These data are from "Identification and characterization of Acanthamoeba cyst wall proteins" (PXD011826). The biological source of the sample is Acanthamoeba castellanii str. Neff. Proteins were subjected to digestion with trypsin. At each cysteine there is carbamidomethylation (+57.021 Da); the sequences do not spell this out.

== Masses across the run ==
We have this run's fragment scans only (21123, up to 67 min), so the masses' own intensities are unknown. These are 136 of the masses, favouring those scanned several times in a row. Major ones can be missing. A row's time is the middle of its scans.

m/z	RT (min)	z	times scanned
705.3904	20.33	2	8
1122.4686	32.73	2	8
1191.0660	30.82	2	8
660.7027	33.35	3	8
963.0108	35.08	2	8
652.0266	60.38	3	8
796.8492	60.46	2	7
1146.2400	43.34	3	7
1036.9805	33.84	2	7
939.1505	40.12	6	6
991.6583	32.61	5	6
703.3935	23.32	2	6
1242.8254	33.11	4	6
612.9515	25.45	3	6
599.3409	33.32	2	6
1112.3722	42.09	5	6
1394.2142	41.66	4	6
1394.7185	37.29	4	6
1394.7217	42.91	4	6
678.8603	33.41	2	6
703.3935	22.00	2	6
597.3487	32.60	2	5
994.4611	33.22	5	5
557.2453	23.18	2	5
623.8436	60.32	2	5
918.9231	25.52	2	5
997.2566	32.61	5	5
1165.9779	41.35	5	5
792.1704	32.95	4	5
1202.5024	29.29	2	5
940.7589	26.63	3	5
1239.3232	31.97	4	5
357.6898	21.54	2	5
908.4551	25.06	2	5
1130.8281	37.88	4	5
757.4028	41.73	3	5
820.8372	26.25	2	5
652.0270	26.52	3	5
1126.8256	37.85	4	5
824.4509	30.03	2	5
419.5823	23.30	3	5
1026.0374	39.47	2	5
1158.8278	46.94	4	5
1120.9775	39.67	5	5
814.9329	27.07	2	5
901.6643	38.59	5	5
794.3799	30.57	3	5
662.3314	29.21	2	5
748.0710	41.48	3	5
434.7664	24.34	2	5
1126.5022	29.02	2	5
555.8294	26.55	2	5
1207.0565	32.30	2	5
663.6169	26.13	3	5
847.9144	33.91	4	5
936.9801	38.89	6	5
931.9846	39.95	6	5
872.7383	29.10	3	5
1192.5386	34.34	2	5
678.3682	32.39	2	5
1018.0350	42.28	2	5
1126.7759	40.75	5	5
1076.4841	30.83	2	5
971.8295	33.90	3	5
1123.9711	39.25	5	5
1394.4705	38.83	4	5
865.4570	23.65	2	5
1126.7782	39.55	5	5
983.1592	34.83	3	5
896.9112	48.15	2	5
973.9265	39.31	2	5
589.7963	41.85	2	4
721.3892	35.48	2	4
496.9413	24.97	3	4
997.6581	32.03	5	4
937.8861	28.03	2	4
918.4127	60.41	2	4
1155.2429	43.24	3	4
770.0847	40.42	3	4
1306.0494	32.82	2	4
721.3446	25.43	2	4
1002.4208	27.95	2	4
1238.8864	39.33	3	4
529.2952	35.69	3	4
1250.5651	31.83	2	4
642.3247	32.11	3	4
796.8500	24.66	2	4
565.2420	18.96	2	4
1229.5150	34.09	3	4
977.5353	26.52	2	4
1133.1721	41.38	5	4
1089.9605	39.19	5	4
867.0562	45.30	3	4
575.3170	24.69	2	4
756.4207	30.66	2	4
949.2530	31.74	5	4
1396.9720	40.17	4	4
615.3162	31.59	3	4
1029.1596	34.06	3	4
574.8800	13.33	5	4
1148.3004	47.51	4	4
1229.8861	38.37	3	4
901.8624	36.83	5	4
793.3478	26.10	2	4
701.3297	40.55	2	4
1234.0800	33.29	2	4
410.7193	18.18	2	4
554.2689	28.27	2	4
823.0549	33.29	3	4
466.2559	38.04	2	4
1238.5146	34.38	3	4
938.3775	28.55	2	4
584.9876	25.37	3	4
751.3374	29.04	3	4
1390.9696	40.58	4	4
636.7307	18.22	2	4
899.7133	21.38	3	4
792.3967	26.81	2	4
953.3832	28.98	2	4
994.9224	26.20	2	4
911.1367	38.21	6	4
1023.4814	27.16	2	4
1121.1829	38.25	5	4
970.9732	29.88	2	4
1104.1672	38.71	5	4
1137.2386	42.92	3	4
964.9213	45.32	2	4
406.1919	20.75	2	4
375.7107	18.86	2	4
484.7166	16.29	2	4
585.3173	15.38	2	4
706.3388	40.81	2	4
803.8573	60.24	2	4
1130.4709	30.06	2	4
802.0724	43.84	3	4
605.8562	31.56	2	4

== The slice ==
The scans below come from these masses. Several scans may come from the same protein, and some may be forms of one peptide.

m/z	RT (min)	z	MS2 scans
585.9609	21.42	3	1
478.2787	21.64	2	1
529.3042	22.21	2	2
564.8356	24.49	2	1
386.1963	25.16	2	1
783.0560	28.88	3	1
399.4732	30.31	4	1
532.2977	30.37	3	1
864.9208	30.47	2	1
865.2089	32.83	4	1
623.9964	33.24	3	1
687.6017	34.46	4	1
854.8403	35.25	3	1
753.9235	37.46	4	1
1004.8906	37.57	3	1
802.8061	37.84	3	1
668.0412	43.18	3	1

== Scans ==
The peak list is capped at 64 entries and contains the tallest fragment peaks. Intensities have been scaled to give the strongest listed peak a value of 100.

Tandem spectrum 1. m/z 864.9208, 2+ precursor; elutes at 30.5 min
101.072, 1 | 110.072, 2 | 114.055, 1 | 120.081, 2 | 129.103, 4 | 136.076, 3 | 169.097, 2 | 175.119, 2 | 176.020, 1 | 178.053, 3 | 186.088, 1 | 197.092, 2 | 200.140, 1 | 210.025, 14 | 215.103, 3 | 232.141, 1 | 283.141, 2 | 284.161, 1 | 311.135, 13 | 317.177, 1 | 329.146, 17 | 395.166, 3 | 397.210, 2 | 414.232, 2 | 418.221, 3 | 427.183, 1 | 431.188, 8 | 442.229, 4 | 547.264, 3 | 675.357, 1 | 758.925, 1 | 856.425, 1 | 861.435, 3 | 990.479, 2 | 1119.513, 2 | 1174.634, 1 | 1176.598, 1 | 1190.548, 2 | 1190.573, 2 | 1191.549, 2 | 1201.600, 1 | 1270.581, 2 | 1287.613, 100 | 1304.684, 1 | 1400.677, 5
Peak identities: 175.119 (y1), 232.141 (y2), 418.221 (y3), 547.264 (y4), 675.357 (y5), 861.435 (y6), 990.479 (y7), 1119.513 (y8), 1190.548 (y9), 1287.613 (y10), 1400.677 (y11), 114.055 (b1), 215.103 (b2), 329.146 (b3), 442.229 (b4), 1270.581 (y10-NH3), 197.092 (b2-H2O), 311.135 (b3-H2O), 414.232 (a4), 169.097 (internal-PA), 427.183 (internal-PAEE), 1191.549 (y9 M+1)
Peptide call: (ac)-ATNIPAEEWKEWGR - very high, 99%

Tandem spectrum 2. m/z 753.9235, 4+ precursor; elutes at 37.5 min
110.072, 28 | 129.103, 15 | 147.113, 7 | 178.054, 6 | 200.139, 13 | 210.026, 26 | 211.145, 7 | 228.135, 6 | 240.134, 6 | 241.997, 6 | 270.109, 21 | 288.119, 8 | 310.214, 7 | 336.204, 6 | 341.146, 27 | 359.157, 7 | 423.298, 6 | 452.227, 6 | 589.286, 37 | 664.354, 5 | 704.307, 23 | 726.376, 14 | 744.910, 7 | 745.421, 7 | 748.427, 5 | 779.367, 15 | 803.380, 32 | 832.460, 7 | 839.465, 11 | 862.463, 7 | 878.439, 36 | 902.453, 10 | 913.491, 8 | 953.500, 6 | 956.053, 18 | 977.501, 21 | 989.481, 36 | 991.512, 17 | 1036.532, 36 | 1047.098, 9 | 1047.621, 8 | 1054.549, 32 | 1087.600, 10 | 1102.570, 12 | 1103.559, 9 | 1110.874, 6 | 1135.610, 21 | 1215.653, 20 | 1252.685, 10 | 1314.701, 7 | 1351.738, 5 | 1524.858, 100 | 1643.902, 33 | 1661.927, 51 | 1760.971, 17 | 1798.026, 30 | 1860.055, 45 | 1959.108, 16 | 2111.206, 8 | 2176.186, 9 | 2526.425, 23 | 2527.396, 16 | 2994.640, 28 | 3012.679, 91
Peak identities: 452.227 (y3), 589.286 (y4), 704.307 (y5), 803.380 (y6), 902.453 (y7), 989.481 (y8), 1102.570 (y9), 1215.653 (y10), 1314.701 (y11), 1524.858 (y13), 1661.927 (y14), 1760.971 (y15), 1860.055 (y16), 1959.108 (y17), 1087.600 (y19++), 2526.425 (y23), 288.119 (b3), 359.157 (b4), 726.376 (b8), 839.465 (b9), 953.500 (b10), 1054.549 (b11), 1252.685 (b13), 1351.738 (b14), 744.910 (b15++), 1798.026 (b18), 956.053 (b19++), 2111.206 (b21), 1643.902 (y14-H2O), 270.109 (b3-H2O), 341.146 (b4-H2O), 1036.532 (b11-H2O), 1135.610 (b12-H2O), 1047.098 (b21-H2O++), 1047.621 (b21-NH3++), 3012.679 (precursor), 200.139 (internal-AK), 211.145 (internal-PL), 228.135 (internal-IN), 240.134 (internal-PAA), 310.214 (internal-PLV), 336.204 (internal-VVH), 423.298 (internal-PLVL), 110.072 (imm H)
Peptide call: (ac)-GSTAKPAAINTVVVHPLVLLSVVDHYNR - very high, 99%

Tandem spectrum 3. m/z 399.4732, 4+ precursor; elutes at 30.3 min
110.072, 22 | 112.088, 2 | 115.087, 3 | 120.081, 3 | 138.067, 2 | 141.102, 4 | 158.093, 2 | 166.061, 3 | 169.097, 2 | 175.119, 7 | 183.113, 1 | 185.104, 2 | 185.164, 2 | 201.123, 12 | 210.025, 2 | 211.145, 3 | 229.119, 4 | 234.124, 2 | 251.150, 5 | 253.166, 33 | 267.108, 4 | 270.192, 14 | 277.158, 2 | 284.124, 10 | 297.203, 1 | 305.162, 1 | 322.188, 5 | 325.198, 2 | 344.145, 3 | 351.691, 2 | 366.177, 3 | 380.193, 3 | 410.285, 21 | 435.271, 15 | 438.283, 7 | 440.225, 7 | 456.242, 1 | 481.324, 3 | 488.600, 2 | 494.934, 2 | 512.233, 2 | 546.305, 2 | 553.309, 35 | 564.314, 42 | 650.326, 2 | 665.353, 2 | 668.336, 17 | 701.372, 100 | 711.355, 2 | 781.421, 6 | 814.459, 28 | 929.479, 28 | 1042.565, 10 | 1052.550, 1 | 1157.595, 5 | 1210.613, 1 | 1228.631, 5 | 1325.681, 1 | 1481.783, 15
Peak identities: 175.119 (y1), 322.188 (y2), 435.271 (y3), 564.314 (y4), 701.372 (y5), 814.459 (y6), 929.479 (y7), 1042.565 (y8), 1157.595 (y9), 1228.631 (y10), 1325.681 (y11), 1481.783 (y12), 270.192 (b2), 438.283 (b4), 553.309 (b5), 277.158 (b5++), 781.421 (b7), 158.093 (y1-NH3), 305.162 (y2-NH3), 546.305 (y4-H2O), 456.242 (y7-H2O++), 1210.613 (y10-H2O), 253.166 (b2-NH3), 410.285 (a4), 141.102 (internal-PA-CO), 169.097 (internal-PA), 201.123 (internal-DL-CO), 229.119 (internal-DL), 251.150 (internal-IH), 267.108 (internal-HE), 284.124 (internal-PAD), 325.198 (internal-RPA), 344.145 (internal-DLD), 366.177 (internal-DIH), 380.193 (internal-IHE), 440.225 (internal-RPAD), 512.233 (internal-PADLD), 110.072 (imm H), 112.088 (imm R-NH3), 120.081 (imm F)
Peptide call: IRPADLDIHELFR - very high, 99%

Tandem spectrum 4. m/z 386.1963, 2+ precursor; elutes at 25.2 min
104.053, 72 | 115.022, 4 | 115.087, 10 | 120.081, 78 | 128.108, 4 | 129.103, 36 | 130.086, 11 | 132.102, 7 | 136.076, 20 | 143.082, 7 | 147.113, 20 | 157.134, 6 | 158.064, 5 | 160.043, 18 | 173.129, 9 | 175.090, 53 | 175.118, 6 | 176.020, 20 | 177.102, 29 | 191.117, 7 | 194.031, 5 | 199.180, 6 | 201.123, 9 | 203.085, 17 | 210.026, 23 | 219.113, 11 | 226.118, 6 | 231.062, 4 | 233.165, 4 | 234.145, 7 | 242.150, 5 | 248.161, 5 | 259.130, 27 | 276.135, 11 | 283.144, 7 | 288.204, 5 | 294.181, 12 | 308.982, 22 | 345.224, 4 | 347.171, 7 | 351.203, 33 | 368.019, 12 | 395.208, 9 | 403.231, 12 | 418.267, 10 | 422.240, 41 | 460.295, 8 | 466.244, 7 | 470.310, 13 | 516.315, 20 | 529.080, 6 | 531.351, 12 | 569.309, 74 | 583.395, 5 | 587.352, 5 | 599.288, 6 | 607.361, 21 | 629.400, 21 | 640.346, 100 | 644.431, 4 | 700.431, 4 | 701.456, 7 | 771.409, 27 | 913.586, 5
Peak identities: 147.113 (y1), 294.181 (y2), 351.203 (y3), 422.240 (y4), 569.309 (y5), 640.346 (y6), 203.085 (b2), 129.103 (y1-H2O), 130.086 (y1-NH3), 175.090 (a2), 191.117 (internal-AF-CO), 219.113 (internal-AF), 276.135 (internal-FAG), 347.171 (internal-AFAG), 104.053 (imm M), 120.081 (imm F)
Peptide call: MAFAGFK - very high, 99%

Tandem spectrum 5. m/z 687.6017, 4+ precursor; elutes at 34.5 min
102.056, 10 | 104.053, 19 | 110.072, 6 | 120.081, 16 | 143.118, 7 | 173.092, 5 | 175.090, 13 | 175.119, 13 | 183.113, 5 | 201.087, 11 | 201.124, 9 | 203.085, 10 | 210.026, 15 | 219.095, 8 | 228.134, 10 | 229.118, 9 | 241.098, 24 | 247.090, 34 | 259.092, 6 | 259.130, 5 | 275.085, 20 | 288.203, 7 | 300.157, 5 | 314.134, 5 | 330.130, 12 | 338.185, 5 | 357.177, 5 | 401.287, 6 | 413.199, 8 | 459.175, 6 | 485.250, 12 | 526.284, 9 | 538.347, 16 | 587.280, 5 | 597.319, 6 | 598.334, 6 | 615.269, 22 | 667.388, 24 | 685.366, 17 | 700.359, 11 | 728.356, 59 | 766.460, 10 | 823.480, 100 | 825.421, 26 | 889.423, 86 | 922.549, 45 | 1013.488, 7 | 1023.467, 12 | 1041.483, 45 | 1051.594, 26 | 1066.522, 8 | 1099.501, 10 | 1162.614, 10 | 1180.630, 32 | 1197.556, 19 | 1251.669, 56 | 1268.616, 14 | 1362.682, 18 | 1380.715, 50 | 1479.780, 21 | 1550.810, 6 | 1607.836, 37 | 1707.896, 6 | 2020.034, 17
Peak identities: 175.119 (y1), 288.203 (y2), 401.287 (y3), 538.347 (y4), 667.388 (y5), 766.460 (y6), 823.480 (y7), 922.549 (y8), 1051.594 (y9), 1180.630 (y10), 1251.669 (y11), 1380.715 (y12), 1479.780 (y13), 1550.810 (y14), 1607.836 (y15), 2020.034 (y19), 203.085 (b2), 615.269 (b5), 728.356 (b6), 1041.483 (b9), 1268.616 (b12), 1162.614 (y10-H2O), 1023.467 (b9-H2O), 175.090 (a2), 587.280 (a5), 700.359 (a6), 1013.488 (a9), 173.092 (internal-EA-CO), 201.087 (internal-EA), 201.124 (internal-EV-CO), 228.134 (internal-VGA), 229.118 (internal-EV), 259.092 (internal-EE), 300.157 (internal-AVE), 314.134 (internal-PSE), 330.130 (internal-EAE), 357.177 (internal-EVGA), 459.175 (internal-EAEE), 102.056 (imm E), 104.053 (imm M), 110.072 (imm H), 120.081 (imm F)
Peptide call: MAFQHIPSEVGAVEAEEVGVEHLLR - very high, 99%

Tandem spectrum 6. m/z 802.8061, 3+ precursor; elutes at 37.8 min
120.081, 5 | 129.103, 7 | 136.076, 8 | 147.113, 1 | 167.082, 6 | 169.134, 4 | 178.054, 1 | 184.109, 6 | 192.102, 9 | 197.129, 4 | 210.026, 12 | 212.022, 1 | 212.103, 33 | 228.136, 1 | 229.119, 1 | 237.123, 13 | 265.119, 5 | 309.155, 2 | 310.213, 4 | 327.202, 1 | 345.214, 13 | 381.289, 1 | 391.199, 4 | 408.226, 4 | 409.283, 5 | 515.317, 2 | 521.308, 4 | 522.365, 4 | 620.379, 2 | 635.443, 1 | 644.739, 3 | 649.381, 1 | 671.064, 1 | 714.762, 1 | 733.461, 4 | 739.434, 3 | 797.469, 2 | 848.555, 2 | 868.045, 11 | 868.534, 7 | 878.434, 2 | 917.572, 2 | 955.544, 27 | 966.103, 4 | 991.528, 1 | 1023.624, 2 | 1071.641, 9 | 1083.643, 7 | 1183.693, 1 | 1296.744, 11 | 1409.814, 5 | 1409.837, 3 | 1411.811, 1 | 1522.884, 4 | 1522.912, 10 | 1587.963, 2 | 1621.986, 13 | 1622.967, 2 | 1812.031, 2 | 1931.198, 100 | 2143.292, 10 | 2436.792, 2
Peak identities: 147.113 (y1), 345.214 (y3), 515.317 (y5), 955.544 (y9), 1083.643 (y10), 1296.744 (y12), 1409.837 (y13), 1522.912 (y14), 1621.986 (y15), 868.045 (y16++), 917.572 (y17++), 1931.198 (y18), 966.103 (y18++), 1071.641 (y20++), 265.119 (b2), 129.103 (y1-H2O), 327.202 (y3-H2O), 739.434 (y7-H2O), 237.123 (a2), 169.134 (internal-PV-CO), 184.109 (internal-PN-CO), 197.129 (internal-PV), 212.103 (internal-PN), 228.136 (internal-IN), 309.155 (internal-PNP), 310.213 (internal-PVL), 408.226 (internal-PNPV), 409.283 (internal-PVLV), 521.308 (internal-PNPVL), 522.365 (internal-PVLVI), 620.379 (internal-PNPVLV), 136.076 (imm Y)
Peptide call: YTPNPVLVIINVKPTEIGLPTK - very high, 99%

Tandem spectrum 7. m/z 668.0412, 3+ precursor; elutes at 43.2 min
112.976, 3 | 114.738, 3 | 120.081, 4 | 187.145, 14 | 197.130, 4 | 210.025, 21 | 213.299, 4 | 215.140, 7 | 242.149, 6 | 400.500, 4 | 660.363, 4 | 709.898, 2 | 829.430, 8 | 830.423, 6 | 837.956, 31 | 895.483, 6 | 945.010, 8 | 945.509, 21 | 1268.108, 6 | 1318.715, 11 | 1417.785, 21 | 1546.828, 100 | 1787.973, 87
Peak identities: 1318.715 (y11), 1417.785 (y12), 1546.828 (y13), 837.956 (y14++), 1787.973 (y15), 945.010 (y16++), 215.140 (b2), 945.509 (y8-H2O), 829.430 (y14-NH3++), 197.130 (b2-H2O), 187.145 (a2), 242.149 (internal-LQ), 120.081 (imm F)
Peptide call: LTLQEVAQRFESILQAR - high, 90%

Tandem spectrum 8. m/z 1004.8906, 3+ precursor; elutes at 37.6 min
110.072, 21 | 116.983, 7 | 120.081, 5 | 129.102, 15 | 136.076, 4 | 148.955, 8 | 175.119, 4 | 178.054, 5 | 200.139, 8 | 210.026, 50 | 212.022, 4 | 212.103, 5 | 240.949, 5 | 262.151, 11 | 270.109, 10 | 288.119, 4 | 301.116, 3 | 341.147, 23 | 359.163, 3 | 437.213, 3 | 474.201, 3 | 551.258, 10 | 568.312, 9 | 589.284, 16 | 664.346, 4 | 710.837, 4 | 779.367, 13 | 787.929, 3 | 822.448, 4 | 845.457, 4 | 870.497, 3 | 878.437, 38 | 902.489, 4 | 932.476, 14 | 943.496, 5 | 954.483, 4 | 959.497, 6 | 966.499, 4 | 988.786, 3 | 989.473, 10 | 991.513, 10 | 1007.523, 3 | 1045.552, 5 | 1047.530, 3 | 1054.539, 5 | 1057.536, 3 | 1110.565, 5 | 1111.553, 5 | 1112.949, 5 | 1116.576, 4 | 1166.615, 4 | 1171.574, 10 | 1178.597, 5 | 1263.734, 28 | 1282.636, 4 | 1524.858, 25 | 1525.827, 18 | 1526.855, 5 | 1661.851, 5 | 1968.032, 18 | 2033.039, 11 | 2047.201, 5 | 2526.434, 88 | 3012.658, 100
Same neutral mass as scan 2, in a different charge state and at about the same time. Recurring here: scan 2's b3, b4, b11, y4, y8, y13 and y23.
Peak identities: 175.119 (y1), 589.284 (y4), 989.473 (y8), 1524.858 (y13), 2526.434 (y23), 1263.734 (y23++), 288.119 (b3), 359.163 (b4), 1054.539 (b11), 270.109 (b3-H2O), 341.147 (b4-H2O), 822.448 (b9-NH3), 568.312 (b12-H2O++), 3012.658 (precursor), 110.072 (imm H), 136.076 (imm Y)
Peptide call: (ac)-GSTAKPAAINTVVVHPLVLLSVVDHYNR - high, 90%

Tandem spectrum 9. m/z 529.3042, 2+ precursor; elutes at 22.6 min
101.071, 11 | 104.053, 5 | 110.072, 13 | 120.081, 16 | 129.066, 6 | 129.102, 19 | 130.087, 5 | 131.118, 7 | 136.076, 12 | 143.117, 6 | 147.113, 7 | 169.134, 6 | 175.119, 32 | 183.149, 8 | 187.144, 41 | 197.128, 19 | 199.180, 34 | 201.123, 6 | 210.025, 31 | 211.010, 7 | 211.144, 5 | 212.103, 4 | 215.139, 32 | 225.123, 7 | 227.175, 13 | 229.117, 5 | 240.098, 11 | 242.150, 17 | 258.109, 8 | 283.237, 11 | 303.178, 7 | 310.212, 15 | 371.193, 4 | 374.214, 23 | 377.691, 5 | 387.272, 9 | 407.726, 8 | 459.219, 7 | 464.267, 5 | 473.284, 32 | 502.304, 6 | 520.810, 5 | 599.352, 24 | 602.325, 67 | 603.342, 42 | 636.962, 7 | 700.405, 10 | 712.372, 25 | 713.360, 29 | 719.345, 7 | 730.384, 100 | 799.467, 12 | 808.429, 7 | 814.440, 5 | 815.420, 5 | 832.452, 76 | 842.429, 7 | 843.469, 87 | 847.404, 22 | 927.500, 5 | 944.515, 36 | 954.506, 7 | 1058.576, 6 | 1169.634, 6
Relative to scan 7, the neutral mass is about 944.51 Da lighter. The peaks in common include that scan's b2. Shifted by that mass: that scan's y11 to 374.214 (y3 here), y12 to 473.284 (y4 here), y13 to 602.325 (y5 here), y15 to 843.469 (y7 here).
Peak identities: 175.119 (y1), 303.178 (y2), 374.214 (y3), 473.284 (y4), 602.325 (y5), 730.384 (y6), 843.469 (y7), 944.515 (y8), 215.139 (b2), 712.372 (y6-H2O), 713.360 (y6-NH3), 197.128 (b2-H2O), 310.212 (b3-H2O), 187.144 (a2), 201.123 (internal-EV-CO), 229.117 (internal-EV), 240.098 (internal-QE-H2O), 242.150 (internal-LQ), 258.109 (internal-QE), 371.193 (internal-LQE), 101.071 (imm Q)
Peptide call: LTLQEVAQR - very high, 99%

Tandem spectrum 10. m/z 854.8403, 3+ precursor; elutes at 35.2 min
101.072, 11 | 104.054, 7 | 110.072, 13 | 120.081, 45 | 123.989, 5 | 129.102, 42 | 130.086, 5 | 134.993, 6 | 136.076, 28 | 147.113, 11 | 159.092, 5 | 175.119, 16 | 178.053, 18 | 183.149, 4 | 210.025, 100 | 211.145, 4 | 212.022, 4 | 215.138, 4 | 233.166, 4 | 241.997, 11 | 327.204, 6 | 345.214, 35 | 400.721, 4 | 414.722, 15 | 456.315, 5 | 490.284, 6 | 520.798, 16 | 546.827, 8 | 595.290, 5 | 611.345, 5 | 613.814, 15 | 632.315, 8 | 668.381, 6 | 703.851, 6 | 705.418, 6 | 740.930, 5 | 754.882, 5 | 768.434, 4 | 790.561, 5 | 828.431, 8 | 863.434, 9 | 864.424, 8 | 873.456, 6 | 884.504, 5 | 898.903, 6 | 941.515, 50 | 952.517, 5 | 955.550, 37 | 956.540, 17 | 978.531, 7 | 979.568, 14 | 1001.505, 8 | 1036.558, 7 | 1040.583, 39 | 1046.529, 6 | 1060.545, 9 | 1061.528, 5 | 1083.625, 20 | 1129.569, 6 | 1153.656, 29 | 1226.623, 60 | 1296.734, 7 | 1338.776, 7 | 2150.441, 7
Compared with scan 6, this peptide measures about 156.10 Da heavier. Recurring here: that scan's y1, y3, y9, y10 and y12.
Peak identities: 147.113 (y1), 345.214 (y3), 955.550 (y9), 1083.625 (y10), 1296.734 (y12), 705.418 (y13++), 632.315 (b5), 828.431 (b7), 414.722 (b7++), 941.515 (b8), 1040.583 (b9), 520.798 (b9++), 1153.656 (b10), 129.102 (y1-H2O), 130.086 (y1-NH3), 327.204 (y3-H2O), 136.076 (imm Y)
Peptide call: RYTPNPVLVIINVKPTEIGLPTK - high, 90%

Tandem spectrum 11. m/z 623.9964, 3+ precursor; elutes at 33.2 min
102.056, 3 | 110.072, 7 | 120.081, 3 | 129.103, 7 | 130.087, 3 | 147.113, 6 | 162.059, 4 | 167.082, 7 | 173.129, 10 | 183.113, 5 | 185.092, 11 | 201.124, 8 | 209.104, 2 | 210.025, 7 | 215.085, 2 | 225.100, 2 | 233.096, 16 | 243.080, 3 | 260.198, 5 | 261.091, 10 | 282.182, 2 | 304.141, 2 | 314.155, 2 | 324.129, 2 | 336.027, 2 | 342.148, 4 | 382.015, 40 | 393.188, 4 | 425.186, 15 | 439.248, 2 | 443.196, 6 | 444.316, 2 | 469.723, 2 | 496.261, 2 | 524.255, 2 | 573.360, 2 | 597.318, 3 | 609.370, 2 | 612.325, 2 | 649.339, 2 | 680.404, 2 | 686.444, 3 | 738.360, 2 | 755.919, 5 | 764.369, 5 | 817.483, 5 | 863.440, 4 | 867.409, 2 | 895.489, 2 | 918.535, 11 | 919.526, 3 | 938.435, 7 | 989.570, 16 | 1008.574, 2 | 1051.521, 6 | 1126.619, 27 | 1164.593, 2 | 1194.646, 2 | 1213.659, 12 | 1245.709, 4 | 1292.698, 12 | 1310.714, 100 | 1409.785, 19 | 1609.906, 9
Peak identities: 147.113 (y1), 260.198 (y2), 444.316 (y4), 573.360 (y5), 686.444 (y6), 817.483 (y7), 918.535 (y8), 989.570 (y9), 1126.619 (y10), 1213.659 (y11), 1310.714 (y12), 1409.785 (y13), 755.919 (y14++), 1609.906 (y15), 261.091 (b2), 129.103 (y1-H2O), 130.087 (y1-NH3), 1292.698 (y12-H2O), 243.080 (b2-H2O), 342.148 (b3-H2O), 443.196 (b4-H2O), 102.056 (a1), 233.096 (a2), 167.082 (internal-PS-H2O), 173.129 (internal-VT-CO), 183.113 (internal-VT-H2O), 185.092 (internal-PS), 201.124 (internal-VT), 209.104 (internal-HA), 225.100 (internal-SH), 393.188 (internal-PSHA), 110.072 (imm H)
Peptide call: EMVTVPSHATMIEALLK - very high, 99%
Likely co-fragmented peptide: ERIPLAQSLVDQFAAGR/3 at m/z 624.34, with 609.370 (b5), 649.339 (y6), 764.369 (y7), 863.440 (y8)

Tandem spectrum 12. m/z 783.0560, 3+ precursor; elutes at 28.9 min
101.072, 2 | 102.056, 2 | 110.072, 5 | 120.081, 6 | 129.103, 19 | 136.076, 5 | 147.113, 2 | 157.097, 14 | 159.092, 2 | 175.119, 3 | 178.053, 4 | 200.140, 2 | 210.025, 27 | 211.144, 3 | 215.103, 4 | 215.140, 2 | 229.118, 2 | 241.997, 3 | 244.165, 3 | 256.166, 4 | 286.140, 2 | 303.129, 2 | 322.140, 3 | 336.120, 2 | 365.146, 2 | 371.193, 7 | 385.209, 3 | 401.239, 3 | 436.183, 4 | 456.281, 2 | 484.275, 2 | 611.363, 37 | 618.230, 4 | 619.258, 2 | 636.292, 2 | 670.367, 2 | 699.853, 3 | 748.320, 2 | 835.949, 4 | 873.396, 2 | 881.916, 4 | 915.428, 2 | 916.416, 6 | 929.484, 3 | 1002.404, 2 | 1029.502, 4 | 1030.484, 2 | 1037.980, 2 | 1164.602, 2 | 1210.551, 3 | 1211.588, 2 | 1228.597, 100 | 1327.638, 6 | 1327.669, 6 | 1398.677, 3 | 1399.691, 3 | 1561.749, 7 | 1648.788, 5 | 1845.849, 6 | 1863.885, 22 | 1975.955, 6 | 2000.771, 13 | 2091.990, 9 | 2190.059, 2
Peak identities: 147.113 (y1), 244.165 (y2), 611.363 (y5), 1228.597 (y10), 1327.669 (y11), 699.853 (y12++), 1561.749 (y13), 1648.788 (y14), 881.916 (y15++), 1863.885 (y16), 2091.990 (y18), 157.097 (b2), 256.166 (b3), 371.193 (b4), 484.275 (b5), 873.396 (y15-NH3++), 1845.849 (y16-H2O), 1037.980 (y18-NH3++), 129.103 (a2), 456.281 (a5), 215.103 (internal-VD), 215.140 (internal-IT), 229.118 (internal-DI), 303.129 (internal-TNS), 322.140 (internal-SYA), 365.146 (internal-NSY), 436.183 (internal-NSYA), 102.056 (imm E), 120.081 (imm F), 136.076 (imm Y)
Peptide call: GVVDITNSYAVPFEEDPRNPK - very high, 99%

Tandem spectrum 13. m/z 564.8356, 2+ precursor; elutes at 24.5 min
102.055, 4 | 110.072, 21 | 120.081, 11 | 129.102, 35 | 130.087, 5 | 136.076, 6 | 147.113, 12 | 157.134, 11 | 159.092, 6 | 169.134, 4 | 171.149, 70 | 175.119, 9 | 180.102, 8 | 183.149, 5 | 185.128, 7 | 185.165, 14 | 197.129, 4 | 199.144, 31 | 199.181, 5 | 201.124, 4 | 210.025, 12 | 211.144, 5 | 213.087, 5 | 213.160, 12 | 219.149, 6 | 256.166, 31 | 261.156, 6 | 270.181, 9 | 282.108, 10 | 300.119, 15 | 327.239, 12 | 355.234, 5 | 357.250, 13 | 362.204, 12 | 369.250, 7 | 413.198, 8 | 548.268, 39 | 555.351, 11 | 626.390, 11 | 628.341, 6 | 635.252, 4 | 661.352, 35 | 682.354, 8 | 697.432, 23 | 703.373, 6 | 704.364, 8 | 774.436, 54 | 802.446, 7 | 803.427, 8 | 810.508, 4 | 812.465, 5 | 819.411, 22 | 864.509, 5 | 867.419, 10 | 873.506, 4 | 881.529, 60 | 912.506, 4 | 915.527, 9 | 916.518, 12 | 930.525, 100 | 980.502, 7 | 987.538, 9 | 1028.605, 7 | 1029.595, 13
Peak identities: 147.113 (y1), 261.156 (y2), 362.204 (y3), 548.268 (y5), 661.352 (y6), 774.436 (y7), 873.506 (y8), 930.525 (y9), 1029.595 (y10), 199.144 (b2), 256.166 (b3), 355.234 (b4), 129.102 (y1-H2O), 130.087 (y1-NH3), 171.149 (a2), 327.239 (a4), 270.181 (internal-GVL), 369.250 (internal-VGVL), 102.055 (imm E)
Peptide call: VVGVLLGETNK - very high, 99%
Likely co-fragmented peptide: VIIVNSVVER/2 at m/z 564.34, with 175.119 (y1), 213.160 (b2), 626.390 (b6), 703.373 (y6), 802.446 (y7), 915.527 (y8), 1028.605 (y9)

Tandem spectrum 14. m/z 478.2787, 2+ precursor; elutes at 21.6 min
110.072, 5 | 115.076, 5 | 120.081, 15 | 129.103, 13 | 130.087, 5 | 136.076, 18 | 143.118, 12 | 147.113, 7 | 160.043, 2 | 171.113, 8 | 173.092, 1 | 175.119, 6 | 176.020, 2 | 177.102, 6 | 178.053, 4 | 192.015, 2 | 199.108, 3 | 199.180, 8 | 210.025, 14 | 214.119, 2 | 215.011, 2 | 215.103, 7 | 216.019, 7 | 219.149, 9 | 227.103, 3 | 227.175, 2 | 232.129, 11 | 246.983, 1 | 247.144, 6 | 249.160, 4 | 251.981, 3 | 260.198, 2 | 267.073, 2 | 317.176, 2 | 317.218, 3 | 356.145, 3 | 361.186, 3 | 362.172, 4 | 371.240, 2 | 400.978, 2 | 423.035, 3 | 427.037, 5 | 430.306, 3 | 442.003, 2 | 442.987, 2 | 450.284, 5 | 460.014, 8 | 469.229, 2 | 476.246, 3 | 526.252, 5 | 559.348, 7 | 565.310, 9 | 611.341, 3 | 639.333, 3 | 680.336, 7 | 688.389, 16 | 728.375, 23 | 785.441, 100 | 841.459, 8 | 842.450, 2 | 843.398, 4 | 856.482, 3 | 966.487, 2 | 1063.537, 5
Peak identities: 147.113 (y1), 260.198 (y2), 317.218 (y3), 430.306 (y4), 559.348 (y5), 688.389 (y6), 785.441 (y7), 856.482 (y8), 171.113 (b2), 526.252 (b5), 639.333 (b6), 129.103 (y1-H2O), 130.087 (y1-NH3), 143.118 (a2), 611.341 (a6), 356.145 (internal-PEE), 469.229 (internal-PEEL)
Peptide call: VAPEELGIK - very high, 99%

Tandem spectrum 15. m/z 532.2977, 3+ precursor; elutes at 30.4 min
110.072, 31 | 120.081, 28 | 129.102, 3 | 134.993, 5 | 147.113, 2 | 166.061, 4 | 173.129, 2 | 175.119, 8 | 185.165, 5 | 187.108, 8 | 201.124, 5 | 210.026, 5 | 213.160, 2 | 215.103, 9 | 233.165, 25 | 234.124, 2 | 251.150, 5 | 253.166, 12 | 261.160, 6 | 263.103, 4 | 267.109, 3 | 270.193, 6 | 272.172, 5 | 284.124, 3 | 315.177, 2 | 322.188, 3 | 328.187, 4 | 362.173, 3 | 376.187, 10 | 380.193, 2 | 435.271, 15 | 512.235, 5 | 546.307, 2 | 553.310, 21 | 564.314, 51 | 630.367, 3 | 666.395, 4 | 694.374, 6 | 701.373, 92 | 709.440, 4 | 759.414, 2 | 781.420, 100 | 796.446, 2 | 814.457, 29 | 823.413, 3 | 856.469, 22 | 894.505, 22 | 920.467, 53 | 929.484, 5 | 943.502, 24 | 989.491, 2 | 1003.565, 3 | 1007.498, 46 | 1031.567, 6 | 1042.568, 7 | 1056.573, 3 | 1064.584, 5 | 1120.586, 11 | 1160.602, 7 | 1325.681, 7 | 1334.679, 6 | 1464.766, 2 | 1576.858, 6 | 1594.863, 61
The same neutral mass as scan 3, at another charge and at about the same time. The peaks in common include that scan's y2, y3, y4, y5, y6, y7, y8 and y11.
Peak identities: 175.119 (y1), 322.188 (y2), 435.271 (y3), 564.314 (y4), 701.373 (y5), 814.457 (y6), 929.484 (y7), 1042.568 (y8), 1325.681 (y11), 270.193 (b2), 553.310 (b5), 666.395 (b6), 781.420 (b7), 894.505 (b8), 1031.567 (b9), 1160.602 (b10), 546.307 (y4-H2O), 796.446 (y6-H2O), 1464.766 (y12-NH3), 253.166 (b2-NH3), 1003.565 (a9), 1594.863 (precursor), 251.150 (internal-IH), 267.109 (internal-HE), 284.124 (internal-PAD), 380.193 (internal-IHE), 512.235 (internal-PADLD), 110.072 (imm H), 120.081 (imm F)
Peptide call: IRPADLDIHELFR - very high, 99%
Likely co-fragmented peptide: LFDVISPEM(ox)FKPR/3 at m/z 532.28, with 261.160 (b2), 272.172 (y2), 376.187 (b3), 694.374 (y5), 823.413 (y6), 920.467 (y7), 1007.498 (y8), 1120.586 (y9), 1334.679 (y11)

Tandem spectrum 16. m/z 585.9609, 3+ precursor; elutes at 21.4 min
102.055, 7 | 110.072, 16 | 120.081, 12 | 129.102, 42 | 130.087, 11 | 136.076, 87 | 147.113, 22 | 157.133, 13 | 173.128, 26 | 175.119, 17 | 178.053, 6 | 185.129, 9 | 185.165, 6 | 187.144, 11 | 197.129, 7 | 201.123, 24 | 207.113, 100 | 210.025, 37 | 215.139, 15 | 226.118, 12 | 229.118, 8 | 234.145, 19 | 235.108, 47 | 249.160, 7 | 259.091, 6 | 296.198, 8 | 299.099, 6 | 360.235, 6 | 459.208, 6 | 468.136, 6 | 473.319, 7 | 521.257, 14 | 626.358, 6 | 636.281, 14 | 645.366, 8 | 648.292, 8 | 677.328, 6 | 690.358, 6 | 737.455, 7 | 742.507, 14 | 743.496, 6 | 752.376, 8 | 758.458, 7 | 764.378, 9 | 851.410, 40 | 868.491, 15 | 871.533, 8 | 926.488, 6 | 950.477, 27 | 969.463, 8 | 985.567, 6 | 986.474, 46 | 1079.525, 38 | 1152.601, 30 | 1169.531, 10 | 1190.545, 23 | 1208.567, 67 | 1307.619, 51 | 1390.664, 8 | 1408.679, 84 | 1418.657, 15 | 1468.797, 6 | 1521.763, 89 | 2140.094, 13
Peak identities: 147.113 (y1), 234.145 (y2), 521.257 (y5), 636.281 (y6), 764.378 (y7), 851.410 (y8), 950.477 (y9), 1079.525 (y10), 1208.567 (y11), 1408.679 (y13), 1521.763 (y14), 235.108 (b2), 129.102 (y1-H2O), 130.087 (y1-NH3), 1190.545 (y11-H2O), 1390.664 (y13-H2O), 752.376 (y14-H2O++), 207.113 (a2), 173.128 (internal-TV-CO), 187.144 (internal-LT-CO), 197.129 (internal-LT-H2O), 201.123 (internal-TV), 215.139 (internal-LT), 229.118 (internal-VE), 259.091 (internal-EE), 459.208 (internal-TVEE), 102.055 (imm E), 136.076 (imm Y)
Peptide call: AYLTVEEVSKDGTESK - very high, 99%

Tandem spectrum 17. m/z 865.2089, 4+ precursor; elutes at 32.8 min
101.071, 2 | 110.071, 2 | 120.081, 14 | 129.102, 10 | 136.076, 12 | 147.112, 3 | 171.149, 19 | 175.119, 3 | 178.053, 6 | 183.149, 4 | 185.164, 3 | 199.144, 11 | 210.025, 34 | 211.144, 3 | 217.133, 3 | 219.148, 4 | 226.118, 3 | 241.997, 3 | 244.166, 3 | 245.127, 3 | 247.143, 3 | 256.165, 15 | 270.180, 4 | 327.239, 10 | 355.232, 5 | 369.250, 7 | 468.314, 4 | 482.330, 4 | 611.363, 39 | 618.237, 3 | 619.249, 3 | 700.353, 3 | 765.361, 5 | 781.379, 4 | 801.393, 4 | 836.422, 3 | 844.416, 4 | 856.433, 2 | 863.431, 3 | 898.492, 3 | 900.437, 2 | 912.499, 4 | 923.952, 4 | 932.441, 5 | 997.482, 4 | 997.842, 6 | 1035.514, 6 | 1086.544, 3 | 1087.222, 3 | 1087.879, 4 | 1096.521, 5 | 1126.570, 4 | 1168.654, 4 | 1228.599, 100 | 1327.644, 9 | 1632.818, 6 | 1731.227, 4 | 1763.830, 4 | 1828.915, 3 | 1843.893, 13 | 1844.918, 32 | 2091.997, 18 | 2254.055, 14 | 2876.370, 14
Peak identities: 147.112 (y1), 244.166 (y2), 611.363 (y5), 1228.599 (y10), 1327.644 (y11), 781.379 (y13++), 932.441 (y16++), 2091.997 (y18), 2876.370 (y26), 199.144 (b2), 256.165 (b3), 355.232 (b4), 468.314 (b5), 129.102 (y1-H2O), 171.149 (a2), 327.239 (a4), 217.133 (internal-PF-CO), 245.127 (internal-PF), 270.180 (internal-GVL), 369.250 (internal-VGVL), 618.237 (internal-PFEED), 120.081 (imm F), 136.076 (imm Y)
Peptide call: VVGVLLGETNKGVVDITNSYAVPFEEDPRNPK at M+1 - high, 85%; VVGVLLGETN(deam)KGVVDITNSYAVPFEEDPRNPK - very low, 5%

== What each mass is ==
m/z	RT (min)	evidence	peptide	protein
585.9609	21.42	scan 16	AYLTVEEVSKDGTESK	26S proteasome nonATPase regulatory subunit 7, putative (L8GEU6)
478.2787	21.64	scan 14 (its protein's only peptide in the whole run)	VAPEELGIK	Hypoxanthine phosphoribosyltransferase (L8GSE8) (rests on one peptide)
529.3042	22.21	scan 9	LTLQEVAQR	Uncharacterized protein (L8GNF7)
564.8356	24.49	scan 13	VVGVLLGETNK	26S proteasome nonATPase regulatory subunit 7, putative (L8GEU6)
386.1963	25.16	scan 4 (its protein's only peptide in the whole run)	MAFAGFK	Cytochrome c, putative (L8HKB3) (rests on one peptide)
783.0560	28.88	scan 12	GVVDITNSYAVPFEEDPRNPK	26S proteasome nonATPase regulatory subunit 7, putative (L8GEU6)
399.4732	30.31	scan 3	IRPADLDIHELFR	26S proteasome nonATPase regulatory subunit 7, putative (L8GEU6)
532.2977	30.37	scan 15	IRPADLDIHELFR	26S proteasome nonATPase regulatory subunit 7, putative (L8GEU6)
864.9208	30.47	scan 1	(ac)-ATNIPAEEWKEWGR	CBS domain containing protein (L8GH26)
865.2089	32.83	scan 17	VVGVLLGETNKGVVDITNSYAVPFEEDPRNPK at M+1	26S proteasome nonATPase regulatory subunit 7, putative (L8GEU6)
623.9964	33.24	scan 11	EMVTVPSHATMIEALLK	CBS domain containing protein (L8GH26)
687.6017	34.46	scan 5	MAFQHIPSEVGAVEAEEVGVEHLLR	26S proteasome nonATPase regulatory subunit 7, putative (L8GEU6)
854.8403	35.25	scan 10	RYTPNPVLVIINVKPTEIGLPTK	26S proteasome nonATPase regulatory subunit 7, putative (L8GEU6)
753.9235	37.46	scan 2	(ac)-GSTAKPAAINTVVVHPLVLLSVVDHYNR	26S proteasome nonATPase regulatory subunit 7, putative (L8GEU6)
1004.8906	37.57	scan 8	(ac)-GSTAKPAAINTVVVHPLVLLSVVDHYNR	26S proteasome nonATPase regulatory subunit 7, putative (L8GEU6)
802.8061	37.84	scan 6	YTPNPVLVIINVKPTEIGLPTK	26S proteasome nonATPase regulatory subunit 7, putative (L8GEU6)
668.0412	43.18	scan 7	LTLQEVAQRFESILQAR	Uncharacterized protein (L8GNF7)

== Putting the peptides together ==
- Scans 1 and 11: 2 peptides of CBS domain containing protein (ACA1_373550, L8GH26). These scans cover residues 2-15 and 212-228 of its 341 residues.
- Scans 2, 3, 5, 6, 8, 10, 12, 13, 15, 16 and 17: 9 peptides of 26S proteasome nonATPase regulatory subunit 7, putative (ACA1_136150, L8GEU6). These scans cover residues 2-29, 38-69 and 104-180 of its 328 residues.
- Scans 7 and 9: 2 peptides of Uncharacterized protein (ACA1_193200, L8GNF7). These scans cover residues 135-151 of its 184 residues.